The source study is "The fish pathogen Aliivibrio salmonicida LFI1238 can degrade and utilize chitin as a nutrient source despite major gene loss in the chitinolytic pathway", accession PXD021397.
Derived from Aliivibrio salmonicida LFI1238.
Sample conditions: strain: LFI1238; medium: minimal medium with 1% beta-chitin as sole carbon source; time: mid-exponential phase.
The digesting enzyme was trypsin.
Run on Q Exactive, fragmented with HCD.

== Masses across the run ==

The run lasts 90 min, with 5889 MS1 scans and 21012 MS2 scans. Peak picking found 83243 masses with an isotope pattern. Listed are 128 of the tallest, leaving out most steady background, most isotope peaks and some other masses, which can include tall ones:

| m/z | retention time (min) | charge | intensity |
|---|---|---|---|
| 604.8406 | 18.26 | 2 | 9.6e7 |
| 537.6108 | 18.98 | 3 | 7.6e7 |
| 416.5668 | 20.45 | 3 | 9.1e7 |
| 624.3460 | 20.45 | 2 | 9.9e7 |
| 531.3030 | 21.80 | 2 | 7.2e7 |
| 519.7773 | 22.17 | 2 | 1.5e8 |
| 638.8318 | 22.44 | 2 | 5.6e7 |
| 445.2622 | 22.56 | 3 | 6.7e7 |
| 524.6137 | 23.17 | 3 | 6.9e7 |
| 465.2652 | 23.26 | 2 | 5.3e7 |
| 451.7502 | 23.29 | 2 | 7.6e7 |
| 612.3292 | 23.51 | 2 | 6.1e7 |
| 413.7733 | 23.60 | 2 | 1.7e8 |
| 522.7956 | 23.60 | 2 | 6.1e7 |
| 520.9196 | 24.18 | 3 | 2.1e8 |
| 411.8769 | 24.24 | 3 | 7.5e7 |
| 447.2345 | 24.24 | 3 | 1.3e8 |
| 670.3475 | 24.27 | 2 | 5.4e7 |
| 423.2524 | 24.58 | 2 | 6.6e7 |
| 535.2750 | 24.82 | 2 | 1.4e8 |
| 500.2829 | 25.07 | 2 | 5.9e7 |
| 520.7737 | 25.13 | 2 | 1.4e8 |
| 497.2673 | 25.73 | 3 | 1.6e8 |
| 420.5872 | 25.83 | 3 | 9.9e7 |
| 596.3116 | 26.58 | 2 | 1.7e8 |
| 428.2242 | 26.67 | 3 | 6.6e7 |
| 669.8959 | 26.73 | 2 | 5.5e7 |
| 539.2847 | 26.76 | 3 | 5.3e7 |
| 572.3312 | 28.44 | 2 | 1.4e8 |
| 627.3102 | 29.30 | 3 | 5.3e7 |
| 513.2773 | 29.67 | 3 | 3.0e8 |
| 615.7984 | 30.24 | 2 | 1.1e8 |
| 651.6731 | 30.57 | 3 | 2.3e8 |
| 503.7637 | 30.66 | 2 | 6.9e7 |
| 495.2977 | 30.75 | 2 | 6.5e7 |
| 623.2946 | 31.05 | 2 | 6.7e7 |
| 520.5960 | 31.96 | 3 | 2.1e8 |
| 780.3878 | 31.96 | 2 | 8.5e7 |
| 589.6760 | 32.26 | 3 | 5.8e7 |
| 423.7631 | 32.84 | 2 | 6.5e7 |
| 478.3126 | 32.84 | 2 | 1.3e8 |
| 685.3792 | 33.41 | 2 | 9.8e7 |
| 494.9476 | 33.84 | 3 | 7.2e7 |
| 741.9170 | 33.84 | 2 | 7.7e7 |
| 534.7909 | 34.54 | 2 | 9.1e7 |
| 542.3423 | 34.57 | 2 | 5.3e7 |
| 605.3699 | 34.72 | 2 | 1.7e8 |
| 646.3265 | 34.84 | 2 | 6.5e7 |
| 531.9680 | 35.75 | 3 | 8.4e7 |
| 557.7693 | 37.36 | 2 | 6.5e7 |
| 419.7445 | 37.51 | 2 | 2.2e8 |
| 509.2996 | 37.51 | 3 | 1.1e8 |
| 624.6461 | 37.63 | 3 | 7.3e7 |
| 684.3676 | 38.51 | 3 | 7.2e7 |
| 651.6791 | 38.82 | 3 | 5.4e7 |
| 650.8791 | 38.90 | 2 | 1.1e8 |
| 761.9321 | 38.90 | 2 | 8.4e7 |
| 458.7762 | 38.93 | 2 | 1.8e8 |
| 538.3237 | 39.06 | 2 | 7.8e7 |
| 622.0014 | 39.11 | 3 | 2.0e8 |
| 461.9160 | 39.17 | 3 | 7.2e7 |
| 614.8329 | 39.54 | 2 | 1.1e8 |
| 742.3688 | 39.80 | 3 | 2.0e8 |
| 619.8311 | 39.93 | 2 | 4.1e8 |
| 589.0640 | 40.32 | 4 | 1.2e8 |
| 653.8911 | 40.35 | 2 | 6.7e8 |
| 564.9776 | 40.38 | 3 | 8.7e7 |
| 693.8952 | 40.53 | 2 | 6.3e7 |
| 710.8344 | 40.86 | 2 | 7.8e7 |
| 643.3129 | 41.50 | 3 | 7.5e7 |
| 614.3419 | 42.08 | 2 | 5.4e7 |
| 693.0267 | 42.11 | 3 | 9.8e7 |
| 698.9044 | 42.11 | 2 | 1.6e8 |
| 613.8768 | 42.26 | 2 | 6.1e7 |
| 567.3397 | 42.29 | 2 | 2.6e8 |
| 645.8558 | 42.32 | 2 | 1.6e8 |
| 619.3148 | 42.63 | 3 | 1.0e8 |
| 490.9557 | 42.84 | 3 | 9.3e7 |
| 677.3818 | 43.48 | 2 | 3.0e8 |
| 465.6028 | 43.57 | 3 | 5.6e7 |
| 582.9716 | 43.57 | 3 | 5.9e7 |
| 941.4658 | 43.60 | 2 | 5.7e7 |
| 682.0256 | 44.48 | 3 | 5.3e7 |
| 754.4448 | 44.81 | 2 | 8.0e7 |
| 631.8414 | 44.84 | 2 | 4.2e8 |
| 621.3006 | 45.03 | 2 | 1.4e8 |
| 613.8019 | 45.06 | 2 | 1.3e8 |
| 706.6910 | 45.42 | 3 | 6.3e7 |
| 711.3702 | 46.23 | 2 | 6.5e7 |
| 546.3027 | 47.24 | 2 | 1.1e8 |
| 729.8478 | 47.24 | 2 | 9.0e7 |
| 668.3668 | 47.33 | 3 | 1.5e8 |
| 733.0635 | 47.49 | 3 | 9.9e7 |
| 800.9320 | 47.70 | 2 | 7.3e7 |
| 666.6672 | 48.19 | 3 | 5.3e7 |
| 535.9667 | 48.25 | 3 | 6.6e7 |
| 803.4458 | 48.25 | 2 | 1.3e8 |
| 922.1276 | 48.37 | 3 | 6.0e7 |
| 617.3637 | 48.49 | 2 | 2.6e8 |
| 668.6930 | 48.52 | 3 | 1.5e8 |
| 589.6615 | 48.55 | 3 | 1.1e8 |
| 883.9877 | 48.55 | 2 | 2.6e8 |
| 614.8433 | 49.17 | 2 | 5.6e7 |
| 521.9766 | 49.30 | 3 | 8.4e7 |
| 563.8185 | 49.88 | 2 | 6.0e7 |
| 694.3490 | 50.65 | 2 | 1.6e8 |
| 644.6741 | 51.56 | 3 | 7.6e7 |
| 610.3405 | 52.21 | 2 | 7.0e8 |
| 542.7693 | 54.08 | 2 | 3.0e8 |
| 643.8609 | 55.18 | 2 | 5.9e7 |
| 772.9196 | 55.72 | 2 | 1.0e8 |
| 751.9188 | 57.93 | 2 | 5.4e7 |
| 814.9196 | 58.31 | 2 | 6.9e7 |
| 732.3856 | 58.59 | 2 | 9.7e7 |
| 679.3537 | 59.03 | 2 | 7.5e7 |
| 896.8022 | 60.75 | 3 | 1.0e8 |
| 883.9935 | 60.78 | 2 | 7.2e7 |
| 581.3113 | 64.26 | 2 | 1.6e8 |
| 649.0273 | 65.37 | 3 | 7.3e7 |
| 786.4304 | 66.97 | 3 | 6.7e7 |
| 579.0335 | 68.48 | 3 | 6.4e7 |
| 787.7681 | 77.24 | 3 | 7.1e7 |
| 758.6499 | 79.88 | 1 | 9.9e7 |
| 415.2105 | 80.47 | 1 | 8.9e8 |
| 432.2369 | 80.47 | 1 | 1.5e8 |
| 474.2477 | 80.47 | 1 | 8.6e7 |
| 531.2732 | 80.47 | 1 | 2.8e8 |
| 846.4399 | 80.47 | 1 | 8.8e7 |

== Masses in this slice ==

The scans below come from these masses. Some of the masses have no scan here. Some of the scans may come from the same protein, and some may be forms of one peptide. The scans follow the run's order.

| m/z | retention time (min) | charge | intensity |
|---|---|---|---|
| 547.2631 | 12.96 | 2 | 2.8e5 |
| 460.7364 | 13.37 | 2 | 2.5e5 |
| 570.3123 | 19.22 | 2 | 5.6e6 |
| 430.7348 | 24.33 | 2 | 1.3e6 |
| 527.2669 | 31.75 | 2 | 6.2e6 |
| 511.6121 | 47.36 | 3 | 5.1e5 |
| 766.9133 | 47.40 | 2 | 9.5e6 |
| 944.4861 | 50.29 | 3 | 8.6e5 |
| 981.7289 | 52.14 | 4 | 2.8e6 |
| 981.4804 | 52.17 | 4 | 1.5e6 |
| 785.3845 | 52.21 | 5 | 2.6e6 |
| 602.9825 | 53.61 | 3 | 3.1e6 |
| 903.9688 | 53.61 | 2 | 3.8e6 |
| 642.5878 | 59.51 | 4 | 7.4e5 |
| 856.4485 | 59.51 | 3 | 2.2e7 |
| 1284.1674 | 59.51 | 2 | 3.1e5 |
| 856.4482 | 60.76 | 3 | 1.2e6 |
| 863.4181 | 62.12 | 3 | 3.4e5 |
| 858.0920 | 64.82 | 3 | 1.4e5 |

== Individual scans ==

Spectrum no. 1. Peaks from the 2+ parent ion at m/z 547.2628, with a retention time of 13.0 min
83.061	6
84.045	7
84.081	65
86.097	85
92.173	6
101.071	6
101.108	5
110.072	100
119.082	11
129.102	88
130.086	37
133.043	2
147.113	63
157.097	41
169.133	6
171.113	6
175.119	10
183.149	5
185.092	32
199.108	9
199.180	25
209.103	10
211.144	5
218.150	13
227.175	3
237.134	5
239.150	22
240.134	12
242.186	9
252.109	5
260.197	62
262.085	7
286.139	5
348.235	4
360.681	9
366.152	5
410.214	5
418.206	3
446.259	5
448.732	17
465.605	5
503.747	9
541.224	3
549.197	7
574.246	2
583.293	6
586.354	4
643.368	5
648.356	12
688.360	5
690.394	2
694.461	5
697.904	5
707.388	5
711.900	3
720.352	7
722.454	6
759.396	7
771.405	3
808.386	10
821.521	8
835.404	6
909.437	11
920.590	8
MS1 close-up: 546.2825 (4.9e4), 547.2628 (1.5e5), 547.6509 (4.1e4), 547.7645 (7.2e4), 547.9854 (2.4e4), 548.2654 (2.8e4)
Fragment ions:
147.113 → y1
260.197 → y2
446.259 → y4
648.356 → y6
808.386 → y7
909.437 → y8
503.747 → y9²⁺
185.092 → b2
286.139 → b3
129.102 → y1-H2O
130.086 → y1-NH3
242.186 → y2-H2O
157.097 → a2
84.081 → imm(K-NH3)
86.097 → imm(L/I)
101.108 → imm(K)
133.043 → imm(C(cam))
Rank 1: SPTC(+57.02)TTADIK
Confidence: 0.99
Apparently also in the isolation window: LIERPIVVHNNHAK/3 at m/z 547.32, with y2 218.150, b2 227.175, y5 583.293, y6 720.352, b6 722.454, b7 821.521, b8 920.590

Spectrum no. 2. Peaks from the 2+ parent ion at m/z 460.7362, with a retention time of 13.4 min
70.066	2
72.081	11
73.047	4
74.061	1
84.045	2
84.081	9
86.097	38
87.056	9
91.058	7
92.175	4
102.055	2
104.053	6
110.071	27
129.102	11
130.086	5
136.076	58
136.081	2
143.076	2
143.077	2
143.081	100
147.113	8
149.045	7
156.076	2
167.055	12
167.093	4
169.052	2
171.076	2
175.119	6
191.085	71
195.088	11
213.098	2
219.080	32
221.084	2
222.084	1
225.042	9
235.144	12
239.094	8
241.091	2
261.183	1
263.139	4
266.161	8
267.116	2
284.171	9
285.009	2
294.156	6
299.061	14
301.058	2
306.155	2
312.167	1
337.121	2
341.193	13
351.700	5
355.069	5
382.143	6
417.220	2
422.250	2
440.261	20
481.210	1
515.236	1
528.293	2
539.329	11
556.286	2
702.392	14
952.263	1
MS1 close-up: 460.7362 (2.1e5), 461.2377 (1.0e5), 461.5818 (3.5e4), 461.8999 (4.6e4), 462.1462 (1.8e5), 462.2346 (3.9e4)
Fragment ions:
147.113 → y1
284.171 → y2
341.193 → y3
440.261 → y4
539.329 → y5
702.392 → y6
351.700 → y6²⁺
417.220 → y7²⁺
219.080 → b2
382.143 → b3
481.210 → b4
129.102 → y1-H2O
130.086 → y1-NH3
266.161 → y2-H2O
422.250 → y4-H2O
191.085 → a2
167.093 → GH-CO internal
195.088 → GH internal
235.144 → YV-CO internal
263.139 → YV internal
294.156 → VGH internal
72.081 → imm(V)
84.081 → imm(K-NH3)
104.053 → imm(M)
110.071 → imm(H)
136.076 → imm(Y)
Rank 1: SMYVVGHK
Confidence: 0.99

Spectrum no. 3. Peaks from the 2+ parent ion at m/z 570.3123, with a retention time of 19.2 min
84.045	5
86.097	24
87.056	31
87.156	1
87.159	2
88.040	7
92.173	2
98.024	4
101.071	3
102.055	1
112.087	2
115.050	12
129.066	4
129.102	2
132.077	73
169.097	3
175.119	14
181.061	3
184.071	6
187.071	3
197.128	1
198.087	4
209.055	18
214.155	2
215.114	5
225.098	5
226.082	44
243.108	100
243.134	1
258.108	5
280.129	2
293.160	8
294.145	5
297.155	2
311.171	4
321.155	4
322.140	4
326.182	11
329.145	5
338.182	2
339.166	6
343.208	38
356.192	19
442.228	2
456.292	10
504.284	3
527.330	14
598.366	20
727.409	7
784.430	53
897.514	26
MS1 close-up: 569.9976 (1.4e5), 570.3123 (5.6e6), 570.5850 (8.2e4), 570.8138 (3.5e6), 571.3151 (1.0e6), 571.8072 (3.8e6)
Fragment ions:
175.119 → y1
343.208 → y3
456.292 → y4
527.330 → y5
598.366 → y6
727.409 → y7
784.430 → y8
897.514 → y9
243.108 → b2
356.192 → b3
326.182 → y3-NH3
504.284 → y10-H2O²⁺
225.098 → b2-H2O
226.082 → b2-NH3
338.182 → b3-H2O
339.166 → b3-NH3
87.056 → a1
215.114 → a2
169.097 → PA internal
187.071 → GE internal
258.108 → GEA internal
329.145 → GEAA internal
84.045 → imm(E-H2O)
86.097 → imm(L/I)
101.071 → imm(Q)
102.055 → imm(E)
112.087 → imm(R-NH3)
Rank 1: NQIGEAAIPAR
Confidence: 0.99

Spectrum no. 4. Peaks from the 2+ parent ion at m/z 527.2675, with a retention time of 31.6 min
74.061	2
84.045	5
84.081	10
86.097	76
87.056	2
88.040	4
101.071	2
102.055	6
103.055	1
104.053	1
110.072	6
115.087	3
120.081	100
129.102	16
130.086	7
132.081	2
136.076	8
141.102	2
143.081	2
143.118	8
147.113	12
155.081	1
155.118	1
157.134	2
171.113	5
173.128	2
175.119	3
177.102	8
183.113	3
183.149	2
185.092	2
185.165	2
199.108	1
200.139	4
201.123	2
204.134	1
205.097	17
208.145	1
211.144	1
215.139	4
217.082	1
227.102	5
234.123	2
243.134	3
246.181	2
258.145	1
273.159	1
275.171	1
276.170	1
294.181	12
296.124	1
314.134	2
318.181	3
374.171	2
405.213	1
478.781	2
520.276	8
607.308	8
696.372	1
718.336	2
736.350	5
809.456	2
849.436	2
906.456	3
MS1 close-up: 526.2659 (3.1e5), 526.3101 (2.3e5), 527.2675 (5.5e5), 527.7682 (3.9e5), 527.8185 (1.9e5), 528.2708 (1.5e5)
Fragment ions:
147.113 → y1
294.181 → y2
520.276 → y4
607.308 → y5
736.350 → y6
849.436 → y7
906.456 → y8
205.097 → b2
318.181 → b3
129.102 → y1-H2O
130.086 → y1-NH3
276.170 → y2-H2O
405.213 → y3-H2O
718.336 → y6-H2O
177.102 → a2
143.118 → GL-CO internal
171.113 → GL internal
185.092 → SP internal
199.108 → PE-CO internal
215.139 → LE-CO internal
217.082 → ES internal
227.102 → PE internal
243.134 → LE internal
296.124 → ESP-H2O internal
314.134 → ESP internal
374.171 → PEF internal
84.045 → imm(E-H2O)
84.081 → imm(K-NH3)
86.097 → imm(L/I)
102.055 → imm(E)
120.081 → imm(F)
Rank 1: FGLESPEFK
Confidence: 0.99

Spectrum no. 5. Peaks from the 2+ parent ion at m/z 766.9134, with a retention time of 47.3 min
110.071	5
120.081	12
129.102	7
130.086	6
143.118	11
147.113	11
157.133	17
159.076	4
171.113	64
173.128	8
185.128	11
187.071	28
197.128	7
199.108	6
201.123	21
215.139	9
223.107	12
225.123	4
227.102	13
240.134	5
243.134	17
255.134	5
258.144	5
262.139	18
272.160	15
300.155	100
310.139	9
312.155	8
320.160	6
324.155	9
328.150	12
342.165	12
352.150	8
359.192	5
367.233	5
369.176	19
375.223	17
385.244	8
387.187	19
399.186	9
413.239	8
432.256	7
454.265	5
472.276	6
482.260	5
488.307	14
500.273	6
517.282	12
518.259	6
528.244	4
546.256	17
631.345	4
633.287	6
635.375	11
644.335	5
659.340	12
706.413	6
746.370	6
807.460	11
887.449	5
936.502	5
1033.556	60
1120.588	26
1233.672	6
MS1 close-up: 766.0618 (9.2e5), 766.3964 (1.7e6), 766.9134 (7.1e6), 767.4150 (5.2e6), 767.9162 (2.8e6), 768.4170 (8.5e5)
Fragment ions:
147.113 → y1
262.139 → y2
375.223 → y3
488.307 → y4
635.375 → y5
706.413 → y6
807.460 → y7
936.502 → y8
1033.556 → y9
517.282 → y9²⁺
1120.588 → y10
1233.672 → y11
171.113 → b2
300.155 → b3
413.239 → b4
500.273 → b5
129.102 → y1-H2O
130.086 → y1-NH3
482.260 → b5-H2O
143.118 → a2
272.160 → a3
385.244 → a4
472.276 → a5
159.076 → GE-CO internal
173.128 → LS-CO internal
187.071 → GE internal
199.108 → PE-CO internal
201.123 → LS internal
215.139 → EL-CO internal
225.123 → EL-H2O internal
227.102 → PE internal
243.134 → EL internal
310.139 → PET-H2O internal
320.160 → TAF internal
328.150 → PET internal
387.187 → GELS internal
399.186 → PETA internal
546.256 → PETAF internal
659.340 → PETAFI internal
120.081 → imm(F)
Rank 1: LGELSPETAFILDK
Confidence: 0.99

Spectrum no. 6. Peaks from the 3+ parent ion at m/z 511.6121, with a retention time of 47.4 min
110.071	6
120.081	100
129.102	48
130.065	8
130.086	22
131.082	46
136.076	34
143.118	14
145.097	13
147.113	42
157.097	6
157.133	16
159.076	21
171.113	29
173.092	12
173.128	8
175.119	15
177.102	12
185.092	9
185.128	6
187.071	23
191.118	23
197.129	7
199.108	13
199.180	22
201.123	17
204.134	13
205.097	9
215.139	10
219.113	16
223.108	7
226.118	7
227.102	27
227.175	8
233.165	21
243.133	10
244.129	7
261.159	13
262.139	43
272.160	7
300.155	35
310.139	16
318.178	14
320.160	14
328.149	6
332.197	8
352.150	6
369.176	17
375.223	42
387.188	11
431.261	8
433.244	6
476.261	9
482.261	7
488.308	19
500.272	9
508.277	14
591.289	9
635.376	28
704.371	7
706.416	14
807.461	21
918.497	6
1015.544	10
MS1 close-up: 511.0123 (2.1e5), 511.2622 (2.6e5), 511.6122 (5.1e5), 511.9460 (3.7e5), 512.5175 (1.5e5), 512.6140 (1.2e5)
The same neutral mass as scan 5, at another charge and at about the same time. Shared peaks include that scan's b5, y1, y2, y3, y4, y5, y6 and y7.
Fragment ions:
147.113 → y1
262.139 → y2
375.223 → y3
488.308 → y4
635.376 → y5
706.416 → y6
807.461 → y7
171.113 → b2
300.155 → b3
500.272 → b5
129.102 → y1-H2O
130.086 → y1-NH3
244.129 → y2-H2O
918.497 → y8-H2O
1015.544 → y9-H2O
508.277 → y9-H2O²⁺
482.261 → b5-H2O
143.118 → a2
272.160 → a3
145.097 → TA-CO internal
157.097 → SP-CO internal
159.076 → GE-CO internal
173.092 → TA internal
173.128 → LS-CO internal
185.092 → SP internal
187.071 → GE internal
191.118 → AF-CO internal
199.108 → PE-CO internal
199.180 → IL-CO internal
201.123 → LS internal
215.139 → EL-CO internal
219.113 → AF internal
227.102 → PE internal
227.175 → IL internal
233.165 → FI-CO internal
243.133 → EL internal
261.159 → FI internal
310.139 → PET-H2O internal
320.160 → TAF internal
328.149 → PET internal
332.197 → AFI internal
387.188 → GELS internal
433.244 → TAFI internal
120.081 → imm(F)
Rank 1: LGELSPETAFILDK
Confidence: 0.95

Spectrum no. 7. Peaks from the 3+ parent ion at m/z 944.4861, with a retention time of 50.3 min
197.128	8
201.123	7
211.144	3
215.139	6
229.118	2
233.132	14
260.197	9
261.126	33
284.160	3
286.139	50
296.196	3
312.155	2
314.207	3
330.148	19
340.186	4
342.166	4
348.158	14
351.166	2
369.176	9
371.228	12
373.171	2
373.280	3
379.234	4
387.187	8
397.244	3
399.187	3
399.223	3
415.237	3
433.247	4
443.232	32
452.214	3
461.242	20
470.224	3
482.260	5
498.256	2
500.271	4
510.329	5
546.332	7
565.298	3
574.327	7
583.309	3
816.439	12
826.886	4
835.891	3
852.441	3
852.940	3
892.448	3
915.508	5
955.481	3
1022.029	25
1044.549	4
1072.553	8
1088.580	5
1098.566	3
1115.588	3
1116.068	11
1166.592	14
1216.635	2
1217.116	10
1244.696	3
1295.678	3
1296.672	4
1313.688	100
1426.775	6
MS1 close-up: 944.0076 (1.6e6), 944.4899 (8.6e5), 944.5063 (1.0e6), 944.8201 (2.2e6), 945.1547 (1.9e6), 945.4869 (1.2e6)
Fragment ions:
260.197 → y2
373.280 → y3
892.448 → y8
1088.580 → y10
852.441 → y14²⁺
1022.029 → y17²⁺
1072.553 → y18²⁺
1116.068 → y19²⁺
1166.592 → y20²⁺
1217.116 → y21²⁺
286.139 → b3
399.223 → b4
500.271 → b5
482.260 → b5-H2O
583.309 → b6-H2O
371.228 → a4
340.186 → PLE internal
387.187 → GDLT internal
852.940 → y14²⁺ M+1
Rank 1: LGDLTTSTPLEC(+57.02)WIRPVGC(+57.02)SNTIIK
Confidence: 0.99
Apparently also in the isolation window: M(+15.99)LSLIPTAEVPVTNMVR/2 at m/z 944.01, with b2 261.126, b3 348.158, b4 461.242, b5 574.327, y7 816.439, y8 915.508, y9 1044.549, y10 1115.588, y11 1216.635, y12 1313.688, y13 1426.775

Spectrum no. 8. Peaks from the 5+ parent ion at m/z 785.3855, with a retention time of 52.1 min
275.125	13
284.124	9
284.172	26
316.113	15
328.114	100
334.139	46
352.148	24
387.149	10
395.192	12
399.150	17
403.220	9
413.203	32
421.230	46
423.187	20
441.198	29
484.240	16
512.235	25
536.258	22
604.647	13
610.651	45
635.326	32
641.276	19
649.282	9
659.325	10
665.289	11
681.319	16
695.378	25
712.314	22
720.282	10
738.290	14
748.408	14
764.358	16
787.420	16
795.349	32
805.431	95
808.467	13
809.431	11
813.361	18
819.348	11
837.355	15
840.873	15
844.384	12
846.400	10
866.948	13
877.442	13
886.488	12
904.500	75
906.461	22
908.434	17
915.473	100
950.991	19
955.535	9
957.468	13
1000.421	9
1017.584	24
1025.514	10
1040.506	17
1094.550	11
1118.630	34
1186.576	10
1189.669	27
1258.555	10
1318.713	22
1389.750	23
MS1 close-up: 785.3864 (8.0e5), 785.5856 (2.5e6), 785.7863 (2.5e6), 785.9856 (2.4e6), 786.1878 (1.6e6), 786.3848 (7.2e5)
Fragment ions:
284.172 → y2
421.230 → y3
536.258 → y4
635.326 → y5
748.408 → y6
805.431 → y7
403.220 → y7²⁺
904.500 → y8
1017.584 → y9
1118.630 → y10
1189.669 → y11
1318.713 → y12
1389.750 → y13
695.378 → y13²⁺
809.431 → y15²⁺
866.948 → y16²⁺
915.473 → y17²⁺
610.651 → y17³⁺
950.991 → y18²⁺
352.148 → b3
423.187 → b4
738.290 → b7
837.355 → b8
1000.421 → b9
840.873 → b15²⁺
787.420 → y7-H2O
886.488 → y8-H2O
906.461 → y17-H2O²⁺
334.139 → b3-H2O
720.282 → b7-H2O
819.348 → b8-H2O
395.192 → a4
275.125 → HH internal
284.124 → APD internal
316.113 → GEE internal
328.114 → PDD internal
387.149 → AGEE internal
399.150 → APDD internal
441.198 → PDDI internal
512.235 → PDDIA internal
641.276 → PDDIAE internal
Rank 1: TSYAGEEVYIVDHSELTQAPDDIAEATIVGIVDHHK
Confidence: 0.99

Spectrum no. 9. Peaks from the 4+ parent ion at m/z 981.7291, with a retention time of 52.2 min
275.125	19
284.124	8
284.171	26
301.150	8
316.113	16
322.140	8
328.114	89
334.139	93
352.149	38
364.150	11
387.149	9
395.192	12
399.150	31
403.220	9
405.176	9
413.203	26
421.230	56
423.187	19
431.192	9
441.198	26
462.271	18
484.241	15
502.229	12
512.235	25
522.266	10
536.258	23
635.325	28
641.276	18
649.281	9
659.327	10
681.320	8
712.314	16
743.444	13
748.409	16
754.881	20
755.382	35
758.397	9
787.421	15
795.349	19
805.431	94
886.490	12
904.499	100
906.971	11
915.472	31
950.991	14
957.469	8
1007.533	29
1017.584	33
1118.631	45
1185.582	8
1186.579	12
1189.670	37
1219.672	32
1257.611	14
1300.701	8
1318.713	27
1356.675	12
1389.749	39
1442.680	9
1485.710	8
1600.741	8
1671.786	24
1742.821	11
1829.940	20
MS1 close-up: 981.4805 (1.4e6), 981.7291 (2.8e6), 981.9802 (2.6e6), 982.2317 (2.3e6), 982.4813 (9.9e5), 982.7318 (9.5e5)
Fragment ions:
284.171 → y2
421.230 → y3
536.258 → y4
635.325 → y5
748.409 → y6
805.431 → y7
403.220 → y7²⁺
904.499 → y8
1017.584 → y9
1118.631 → y10
1189.670 → y11
1318.713 → y12
1389.749 → y13
1829.940 → y17
915.472 → y17²⁺
950.991 → y18²⁺
352.149 → b3
423.187 → b4
787.421 → y7-H2O
886.490 → y8-H2O
1300.701 → y12-H2O
334.139 → b3-H2O
405.176 → b4-H2O
1742.821 → b33-H2O²⁺
395.192 → a4
275.125 → HH internal
284.124 → APD internal
301.150 → TQA internal
316.113 → GEE internal
322.140 → SYA internal
328.114 → PDD internal
387.149 → AGEE internal
399.150 → APDD internal
441.198 → PDDI internal
512.235 → PDDIA internal
641.276 → PDDIAE internal
Rank 1: TSYAGEEVYIVDHSELTQAPDDIAEATIVGIVDHHK picked at isotope +1
Confidence: 0.80
Next best: TSYAGEEVYIVDHSELTQ(+0.98)APDDIAEATIVGIVDHHK, 0.05

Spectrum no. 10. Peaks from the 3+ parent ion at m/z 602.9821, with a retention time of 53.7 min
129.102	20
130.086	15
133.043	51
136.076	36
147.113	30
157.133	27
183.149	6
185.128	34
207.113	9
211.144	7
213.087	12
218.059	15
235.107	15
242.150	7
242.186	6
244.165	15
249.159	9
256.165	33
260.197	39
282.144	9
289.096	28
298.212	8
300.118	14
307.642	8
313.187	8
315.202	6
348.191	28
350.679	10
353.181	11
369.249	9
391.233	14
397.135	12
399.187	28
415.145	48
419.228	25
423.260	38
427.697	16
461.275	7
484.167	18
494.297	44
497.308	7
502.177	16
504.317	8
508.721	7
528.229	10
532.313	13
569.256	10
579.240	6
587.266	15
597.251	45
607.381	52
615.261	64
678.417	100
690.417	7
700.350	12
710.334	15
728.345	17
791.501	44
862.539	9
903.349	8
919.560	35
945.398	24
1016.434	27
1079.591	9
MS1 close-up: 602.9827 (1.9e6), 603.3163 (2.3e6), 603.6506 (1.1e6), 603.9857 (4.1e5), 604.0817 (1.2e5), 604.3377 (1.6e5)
Fragment ions:
147.113 → y1
260.197 → y2
423.260 → y3
494.297 → y4
607.381 → y5
678.417 → y6
791.501 → y7
862.539 → y8
919.560 → y9
1079.591 → y10
211.144 → b2
528.229 → b5
615.261 → b6
728.345 → b7
945.398 → b9
1016.434 → b10
129.102 → y1-H2O
130.086 → y1-NH3
242.186 → y2-H2O
597.251 → b6-H2O
710.334 → b7-H2O
183.149 → a2
587.266 → a6
700.350 → a7
157.133 → AI-CO internal
185.128 → AI internal
207.113 → AY-CO internal
213.087 → PD internal
218.059 → C(+57.02)G internal
235.107 → AY internal
242.150 → GAI internal
256.165 → AIA internal
289.096 → C(+57.02)GA internal
298.212 → IAL internal
300.118 → PDS internal
313.187 → GAIA internal
348.191 → LAY internal
369.249 → AIAL internal
415.145 → PDSD internal
419.228 → ALAY internal
461.275 → LAYL internal
502.177 → PDSDS internal
133.043 → imm(C(cam))
136.076 → imm(Y)
Rank 1: IPDSDSIC(+57.02)GAIALAYLK
Confidence: 0.98

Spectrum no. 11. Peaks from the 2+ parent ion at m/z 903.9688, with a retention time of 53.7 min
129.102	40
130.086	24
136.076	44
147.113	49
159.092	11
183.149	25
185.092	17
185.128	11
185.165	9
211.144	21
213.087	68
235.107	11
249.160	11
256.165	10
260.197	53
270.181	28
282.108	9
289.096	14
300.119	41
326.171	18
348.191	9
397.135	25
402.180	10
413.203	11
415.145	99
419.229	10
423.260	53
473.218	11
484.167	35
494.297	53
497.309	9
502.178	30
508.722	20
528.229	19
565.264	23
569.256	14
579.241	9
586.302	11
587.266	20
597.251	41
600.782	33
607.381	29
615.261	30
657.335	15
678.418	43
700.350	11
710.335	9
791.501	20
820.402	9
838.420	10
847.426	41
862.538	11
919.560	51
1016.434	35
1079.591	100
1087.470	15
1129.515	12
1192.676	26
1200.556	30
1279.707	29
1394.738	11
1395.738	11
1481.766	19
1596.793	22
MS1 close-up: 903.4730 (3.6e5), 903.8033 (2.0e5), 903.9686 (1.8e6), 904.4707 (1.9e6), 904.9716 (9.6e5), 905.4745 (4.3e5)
Same neutral mass as scan 10, in a different charge state and at about the same time. Shared peaks include scan 10's y3, y4, y5, y6, y7, y8, y9 and y10.
Fragment ions:
147.113 → y1
260.197 → y2
423.260 → y3
494.297 → y4
607.381 → y5
678.418 → y6
791.501 → y7
862.538 → y8
919.560 → y9
1079.591 → y10
1192.676 → y11
1279.707 → y12
1394.738 → y13
1481.766 → y14
1596.793 → y15
847.426 → y16²⁺
211.144 → b2
326.171 → b3
413.203 → b4
528.229 → b5
615.261 → b6
1016.434 → b10
1129.515 → b11
1200.556 → b12
129.102 → y1-H2O
130.086 → y1-NH3
838.420 → y16-H2O²⁺
597.251 → b6-H2O
710.335 → b7-H2O
183.149 → a2
587.266 → a6
185.092 → PD-CO internal
185.128 → AI internal
213.087 → PD internal
235.107 → AY internal
256.165 → AIA internal
282.108 → PDS-H2O internal
289.096 → C(+57.02)GA internal
300.119 → PDS internal
348.191 → LAY internal
402.180 → IC(+57.02)GA internal
415.145 → PDSD internal
419.229 → ALAY internal
502.178 → PDSDS internal
136.076 → imm(Y)
1395.738 → y13 M+1
Rank 1: IPDSDSIC(+57.02)GAIALAYLK
Confidence: 0.99

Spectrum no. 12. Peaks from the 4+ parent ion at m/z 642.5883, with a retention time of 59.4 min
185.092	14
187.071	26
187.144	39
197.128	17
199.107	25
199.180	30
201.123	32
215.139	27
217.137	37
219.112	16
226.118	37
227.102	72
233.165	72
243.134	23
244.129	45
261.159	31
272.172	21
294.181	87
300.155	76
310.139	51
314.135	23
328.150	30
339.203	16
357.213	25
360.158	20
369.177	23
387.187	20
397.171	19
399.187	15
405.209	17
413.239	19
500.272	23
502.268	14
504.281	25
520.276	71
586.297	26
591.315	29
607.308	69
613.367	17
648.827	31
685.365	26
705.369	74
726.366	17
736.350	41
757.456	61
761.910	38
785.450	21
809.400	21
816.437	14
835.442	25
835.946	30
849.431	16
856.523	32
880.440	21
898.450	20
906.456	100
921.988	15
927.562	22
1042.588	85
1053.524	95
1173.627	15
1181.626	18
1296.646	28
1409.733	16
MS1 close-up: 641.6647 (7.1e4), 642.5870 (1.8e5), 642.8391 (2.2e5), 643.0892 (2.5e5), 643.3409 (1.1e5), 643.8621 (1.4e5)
Relative to scan 6, the neutral mass is about 1034.51 Da heavier. Recurring here: scan 6's b3 and b5. Moved by the same mass: that scan's y1 to 1181.626 (y10 here), y2 to 1296.646 (y11 here), y3 to 1409.733 (y12 here).
Fragment ions:
294.181 → y2
520.276 → y4
607.308 → y5
736.350 → y6
849.431 → y7
906.456 → y8
1053.524 → y9
1181.626 → y10
591.315 → y10²⁺
1296.646 → y11
648.827 → y11²⁺
1409.733 → y12
705.369 → y12²⁺
761.910 → y13²⁺
835.442 → y14²⁺
300.155 → b3
413.239 → b4
500.272 → b5
726.366 → b7
898.450 → b9
405.209 → y3-H2O
502.268 → y4-H2O
809.400 → b8-H2O
880.440 → b9-H2O
185.092 → SP internal
187.071 → GE internal
199.107 → PE-CO internal
201.123 → LS internal
215.139 → EL-CO internal
219.112 → AF internal
227.102 → PE internal
233.165 → FI-CO internal
243.134 → EL internal
244.129 → DK internal
261.159 → FI internal
310.139 → PET-H2O internal
314.135 → SPE internal
328.150 → PET internal
357.213 → LDK internal
387.187 → GELS internal
399.187 → PETA internal
504.281 → LDKF internal
835.946 → y14²⁺ M+1
Rank 1: LGELSPETAFILDKFGLESPEFK
Confidence: 0.99

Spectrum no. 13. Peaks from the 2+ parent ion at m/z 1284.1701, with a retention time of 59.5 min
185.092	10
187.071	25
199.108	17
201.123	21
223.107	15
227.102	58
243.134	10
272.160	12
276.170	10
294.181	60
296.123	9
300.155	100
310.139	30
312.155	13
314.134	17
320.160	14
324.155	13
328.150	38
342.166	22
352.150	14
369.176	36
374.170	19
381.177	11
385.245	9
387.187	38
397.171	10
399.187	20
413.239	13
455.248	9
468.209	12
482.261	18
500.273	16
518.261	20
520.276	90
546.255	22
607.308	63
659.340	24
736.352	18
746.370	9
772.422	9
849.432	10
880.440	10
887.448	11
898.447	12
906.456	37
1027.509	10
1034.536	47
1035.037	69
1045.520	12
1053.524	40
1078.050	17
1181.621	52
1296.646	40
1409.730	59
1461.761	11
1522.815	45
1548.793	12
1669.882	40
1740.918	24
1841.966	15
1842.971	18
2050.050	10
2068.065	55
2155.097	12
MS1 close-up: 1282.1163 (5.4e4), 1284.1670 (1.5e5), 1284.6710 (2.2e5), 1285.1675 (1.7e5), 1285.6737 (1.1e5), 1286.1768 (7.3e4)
The same neutral mass as scan 12, at another charge and at about the same time. Shared peaks include scan 12's y5, y6, y7, y8, y9, y10, y11 and y12.
Fragment ions:
294.181 → y2
520.276 → y4
607.308 → y5
736.352 → y6
849.432 → y7
906.456 → y8
1053.524 → y9
1181.621 → y10
1296.646 → y11
1409.730 → y12
1522.815 → y13
1669.882 → y14
1740.918 → y15
1841.966 → y16
2068.065 → y18
1034.536 → y18²⁺
2155.097 → y19
1078.050 → y19²⁺
300.155 → b3
413.239 → b4
500.273 → b5
898.447 → b9
1045.520 → b10
276.170 → y2-H2O
2050.050 → y18-H2O
482.261 → b5-H2O
880.440 → b9-H2O
1027.509 → b10-H2O
272.160 → a3
385.245 → a4
185.092 → SP internal
187.071 → GE internal
199.108 → PE-CO internal
201.123 → LS internal
227.102 → PE internal
243.134 → EL internal
296.123 → SPE-H2O internal
310.139 → PET-H2O internal
314.134 → SPE internal
320.160 → TAF internal
328.150 → PET internal
374.170 → PEF internal
387.187 → GELS internal
399.187 → PETA internal
546.255 → PETAF internal
659.340 → PETAFI internal
1035.037 → y18²⁺ M+1
1842.971 → y16 M+1
Rank 1: LGELSPETAFILDKFGLESPEFK
Confidence: 0.99

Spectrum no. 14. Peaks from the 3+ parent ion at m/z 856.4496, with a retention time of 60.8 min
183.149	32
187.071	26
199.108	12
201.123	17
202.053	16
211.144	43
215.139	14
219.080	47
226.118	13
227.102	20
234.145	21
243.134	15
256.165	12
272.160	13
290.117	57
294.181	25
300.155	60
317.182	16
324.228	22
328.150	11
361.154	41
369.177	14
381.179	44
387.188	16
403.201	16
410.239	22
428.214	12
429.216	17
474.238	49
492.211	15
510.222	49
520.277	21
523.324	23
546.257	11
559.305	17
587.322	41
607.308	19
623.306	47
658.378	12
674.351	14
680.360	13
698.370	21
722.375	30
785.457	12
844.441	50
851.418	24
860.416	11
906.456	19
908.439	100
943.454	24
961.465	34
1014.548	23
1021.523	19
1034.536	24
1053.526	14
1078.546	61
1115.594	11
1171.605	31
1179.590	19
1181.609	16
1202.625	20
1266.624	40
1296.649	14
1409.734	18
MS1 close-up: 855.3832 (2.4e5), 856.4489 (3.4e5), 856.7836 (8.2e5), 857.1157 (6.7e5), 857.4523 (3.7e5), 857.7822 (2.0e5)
The same neutral mass as scan 13, at another charge. The peaks in common include scan 13's y2, y4, y5, y8, y9, y11, y12 and y18²⁺.
Fragment ions:
294.181 → y2
520.277 → y4
607.308 → y5
906.456 → y8
1053.526 → y9
1296.649 → y11
1409.734 → y12
1034.536 → y18²⁺
300.155 → b3
272.160 → a3
Rank 1: LGELSPETAFILDKFGLESPEFK
Confidence: 0.85
Next best: something else, 0.15

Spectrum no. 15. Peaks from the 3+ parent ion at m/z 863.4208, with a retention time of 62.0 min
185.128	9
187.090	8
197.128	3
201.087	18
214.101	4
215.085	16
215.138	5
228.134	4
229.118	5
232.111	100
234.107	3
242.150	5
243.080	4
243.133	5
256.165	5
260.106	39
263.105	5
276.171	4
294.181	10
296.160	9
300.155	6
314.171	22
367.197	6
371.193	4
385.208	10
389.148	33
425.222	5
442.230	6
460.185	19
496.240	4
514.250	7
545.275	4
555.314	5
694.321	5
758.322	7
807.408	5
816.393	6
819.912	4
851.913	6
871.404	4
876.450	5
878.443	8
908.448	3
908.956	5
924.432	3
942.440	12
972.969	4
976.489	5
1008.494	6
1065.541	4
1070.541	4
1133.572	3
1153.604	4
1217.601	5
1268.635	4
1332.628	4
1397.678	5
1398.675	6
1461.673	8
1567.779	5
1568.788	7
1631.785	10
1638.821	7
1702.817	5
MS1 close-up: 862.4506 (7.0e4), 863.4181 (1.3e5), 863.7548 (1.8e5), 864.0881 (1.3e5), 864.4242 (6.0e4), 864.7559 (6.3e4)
Fragment ions:
294.181 → y2
425.222 → y3
758.322 → y6
871.404 → y7
942.440 → y8
1070.541 → y9
1217.601 → y10
1332.628 → y11
1461.673 → y12
1631.785 → y14
816.393 → y14²⁺
1702.817 → y15
851.913 → y15²⁺
908.448 → y16²⁺
972.969 → y17²⁺
1008.494 → y18²⁺
260.106 → b2
389.148 → b3
460.185 → b4
276.171 → y2-H2O
694.321 → y6-CH4SO
807.408 → y7-CH4SO
878.443 → y8-CH4SO
924.432 → y8-H2O
1153.604 → y10-CH4SO
1268.635 → y11-CH4SO
1397.678 → y12-CH4SO
1567.779 → y14-CH4SO
1638.821 → y15-CH4SO
819.912 → y15-CH4SO²⁺
876.450 → y16-CH4SO²⁺
976.489 → y18-CH4SO²⁺
232.111 → a2
185.128 → AL internal
201.087 → EA internal
215.138 → EI-CO internal
229.118 → VE internal
242.150 → IAG internal
243.133 → EI internal
256.165 → ALA internal
296.160 → EAL-H2O internal
300.155 → VEA internal
314.171 → EAL internal
371.193 → EIAG internal
385.208 → EALA internal
908.956 → y16²⁺ M+1
1398.675 → y12-CH4SO M+1
1568.788 → y14-CH4SO M+1
Rank 1: C(+57.02)VEALAEIAGIEDFKALGM(+15.99)EMFK
Confidence: 0.95

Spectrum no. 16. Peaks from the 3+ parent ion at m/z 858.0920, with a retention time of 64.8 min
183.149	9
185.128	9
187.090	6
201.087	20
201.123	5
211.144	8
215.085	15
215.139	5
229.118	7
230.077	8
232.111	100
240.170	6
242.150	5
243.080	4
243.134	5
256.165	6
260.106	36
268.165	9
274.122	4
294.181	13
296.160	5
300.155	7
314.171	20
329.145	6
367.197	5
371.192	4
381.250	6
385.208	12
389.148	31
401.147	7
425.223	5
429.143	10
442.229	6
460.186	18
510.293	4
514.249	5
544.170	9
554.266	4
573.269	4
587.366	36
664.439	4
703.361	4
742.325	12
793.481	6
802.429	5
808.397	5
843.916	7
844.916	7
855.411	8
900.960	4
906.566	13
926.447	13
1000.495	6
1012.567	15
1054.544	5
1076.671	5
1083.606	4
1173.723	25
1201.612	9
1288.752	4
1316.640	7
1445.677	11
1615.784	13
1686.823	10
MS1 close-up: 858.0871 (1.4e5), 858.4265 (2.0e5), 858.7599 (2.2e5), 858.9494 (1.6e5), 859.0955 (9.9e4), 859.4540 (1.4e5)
Against scan 15, the neutral mass is about 15.99 Da lighter. Shared peaks include that scan's b2, b3, b4, y2 and y3. Shifted by that mass: scan 15's y6 to 742.325, y7 to 855.411, y8 to 926.447, y9 to 1054.544, y10 to 1201.612.
Fragment ions:
294.181 → y2
425.223 → y3
554.266 → y4
742.325 → y6
855.411 → y7
926.447 → y8
1054.544 → y9
1201.612 → y10
1316.640 → y11
1445.677 → y12
1615.784 → y14
808.397 → y14²⁺
1686.823 → y15
843.916 → y15²⁺
1000.495 → y18²⁺
260.106 → b2
389.148 → b3
460.186 → b4
573.269 → b5
232.111 → a2
185.128 → AL internal
201.087 → EA internal
201.123 → VE-CO internal
215.139 → EI-CO internal
229.118 → VE internal
242.150 → IAG internal
243.134 → EI internal
256.165 → ALA internal
296.160 → EAL-H2O internal
300.155 → VEA internal
314.171 → EAL internal
371.192 → EIAG internal
385.208 → EALA internal
Rank 1: C(+57.02)VEALAEIAGIEDFKALGMEMFK
Confidence: 0.99

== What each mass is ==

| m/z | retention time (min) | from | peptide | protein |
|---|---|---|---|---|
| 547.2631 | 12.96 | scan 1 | SPTC(+57.02)TTADIK | ppaC |
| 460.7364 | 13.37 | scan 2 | SMYVVGHK | ppaC |
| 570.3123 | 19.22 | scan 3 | NQIGEAAIPAR | ppaC |
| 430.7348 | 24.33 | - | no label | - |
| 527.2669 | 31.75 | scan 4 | FGLESPEFK | ppaC |
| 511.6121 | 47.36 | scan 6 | LGELSPETAFILDK | ppaC |
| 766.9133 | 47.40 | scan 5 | LGELSPETAFILDK | ppaC |
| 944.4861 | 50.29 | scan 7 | LGDLTTSTPLEC(+57.02)WIRPVGC(+57.02)SNTIIK | ppaC |
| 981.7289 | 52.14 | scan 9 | TSYAGEEVYIVDHSELTQAPDDIAEATIVGIVDHHK picked at isotope +1 (uncertain) | ppaC |
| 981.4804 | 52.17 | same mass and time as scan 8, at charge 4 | TSYAGEEVYIVDHSELTQAPDDIAEATIVGIVDHHK | ppaC |
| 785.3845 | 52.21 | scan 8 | TSYAGEEVYIVDHSELTQAPDDIAEATIVGIVDHHK | ppaC |
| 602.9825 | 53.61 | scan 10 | IPDSDSIC(+57.02)GAIALAYLK | ppaC |
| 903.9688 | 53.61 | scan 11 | IPDSDSIC(+57.02)GAIALAYLK | ppaC |
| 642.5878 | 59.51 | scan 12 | LGELSPETAFILDKFGLESPEFK | ppaC |
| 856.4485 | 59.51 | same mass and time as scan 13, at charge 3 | LGELSPETAFILDKFGLESPEFK | ppaC |
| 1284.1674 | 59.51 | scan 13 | LGELSPETAFILDKFGLESPEFK | ppaC |
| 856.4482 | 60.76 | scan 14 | LGELSPETAFILDKFGLESPEFK | ppaC |
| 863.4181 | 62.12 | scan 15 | C(+57.02)VEALAEIAGIEDFKALGM(+15.99)EMFK | ppaC |
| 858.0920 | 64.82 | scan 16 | C(+57.02)VEALAEIAGIEDFKALGMEMFK | ppaC |

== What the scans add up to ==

- Scans 1, 2, 3, 4, 5, 6, 7, 8, 9, 10, 11, 12, 13, 14, 15 and 16: 10 peptides of inorganic diphosphatase (ppaC, B6ES08). These scans cover residues 2-121 and 152-184 of its 306 residues.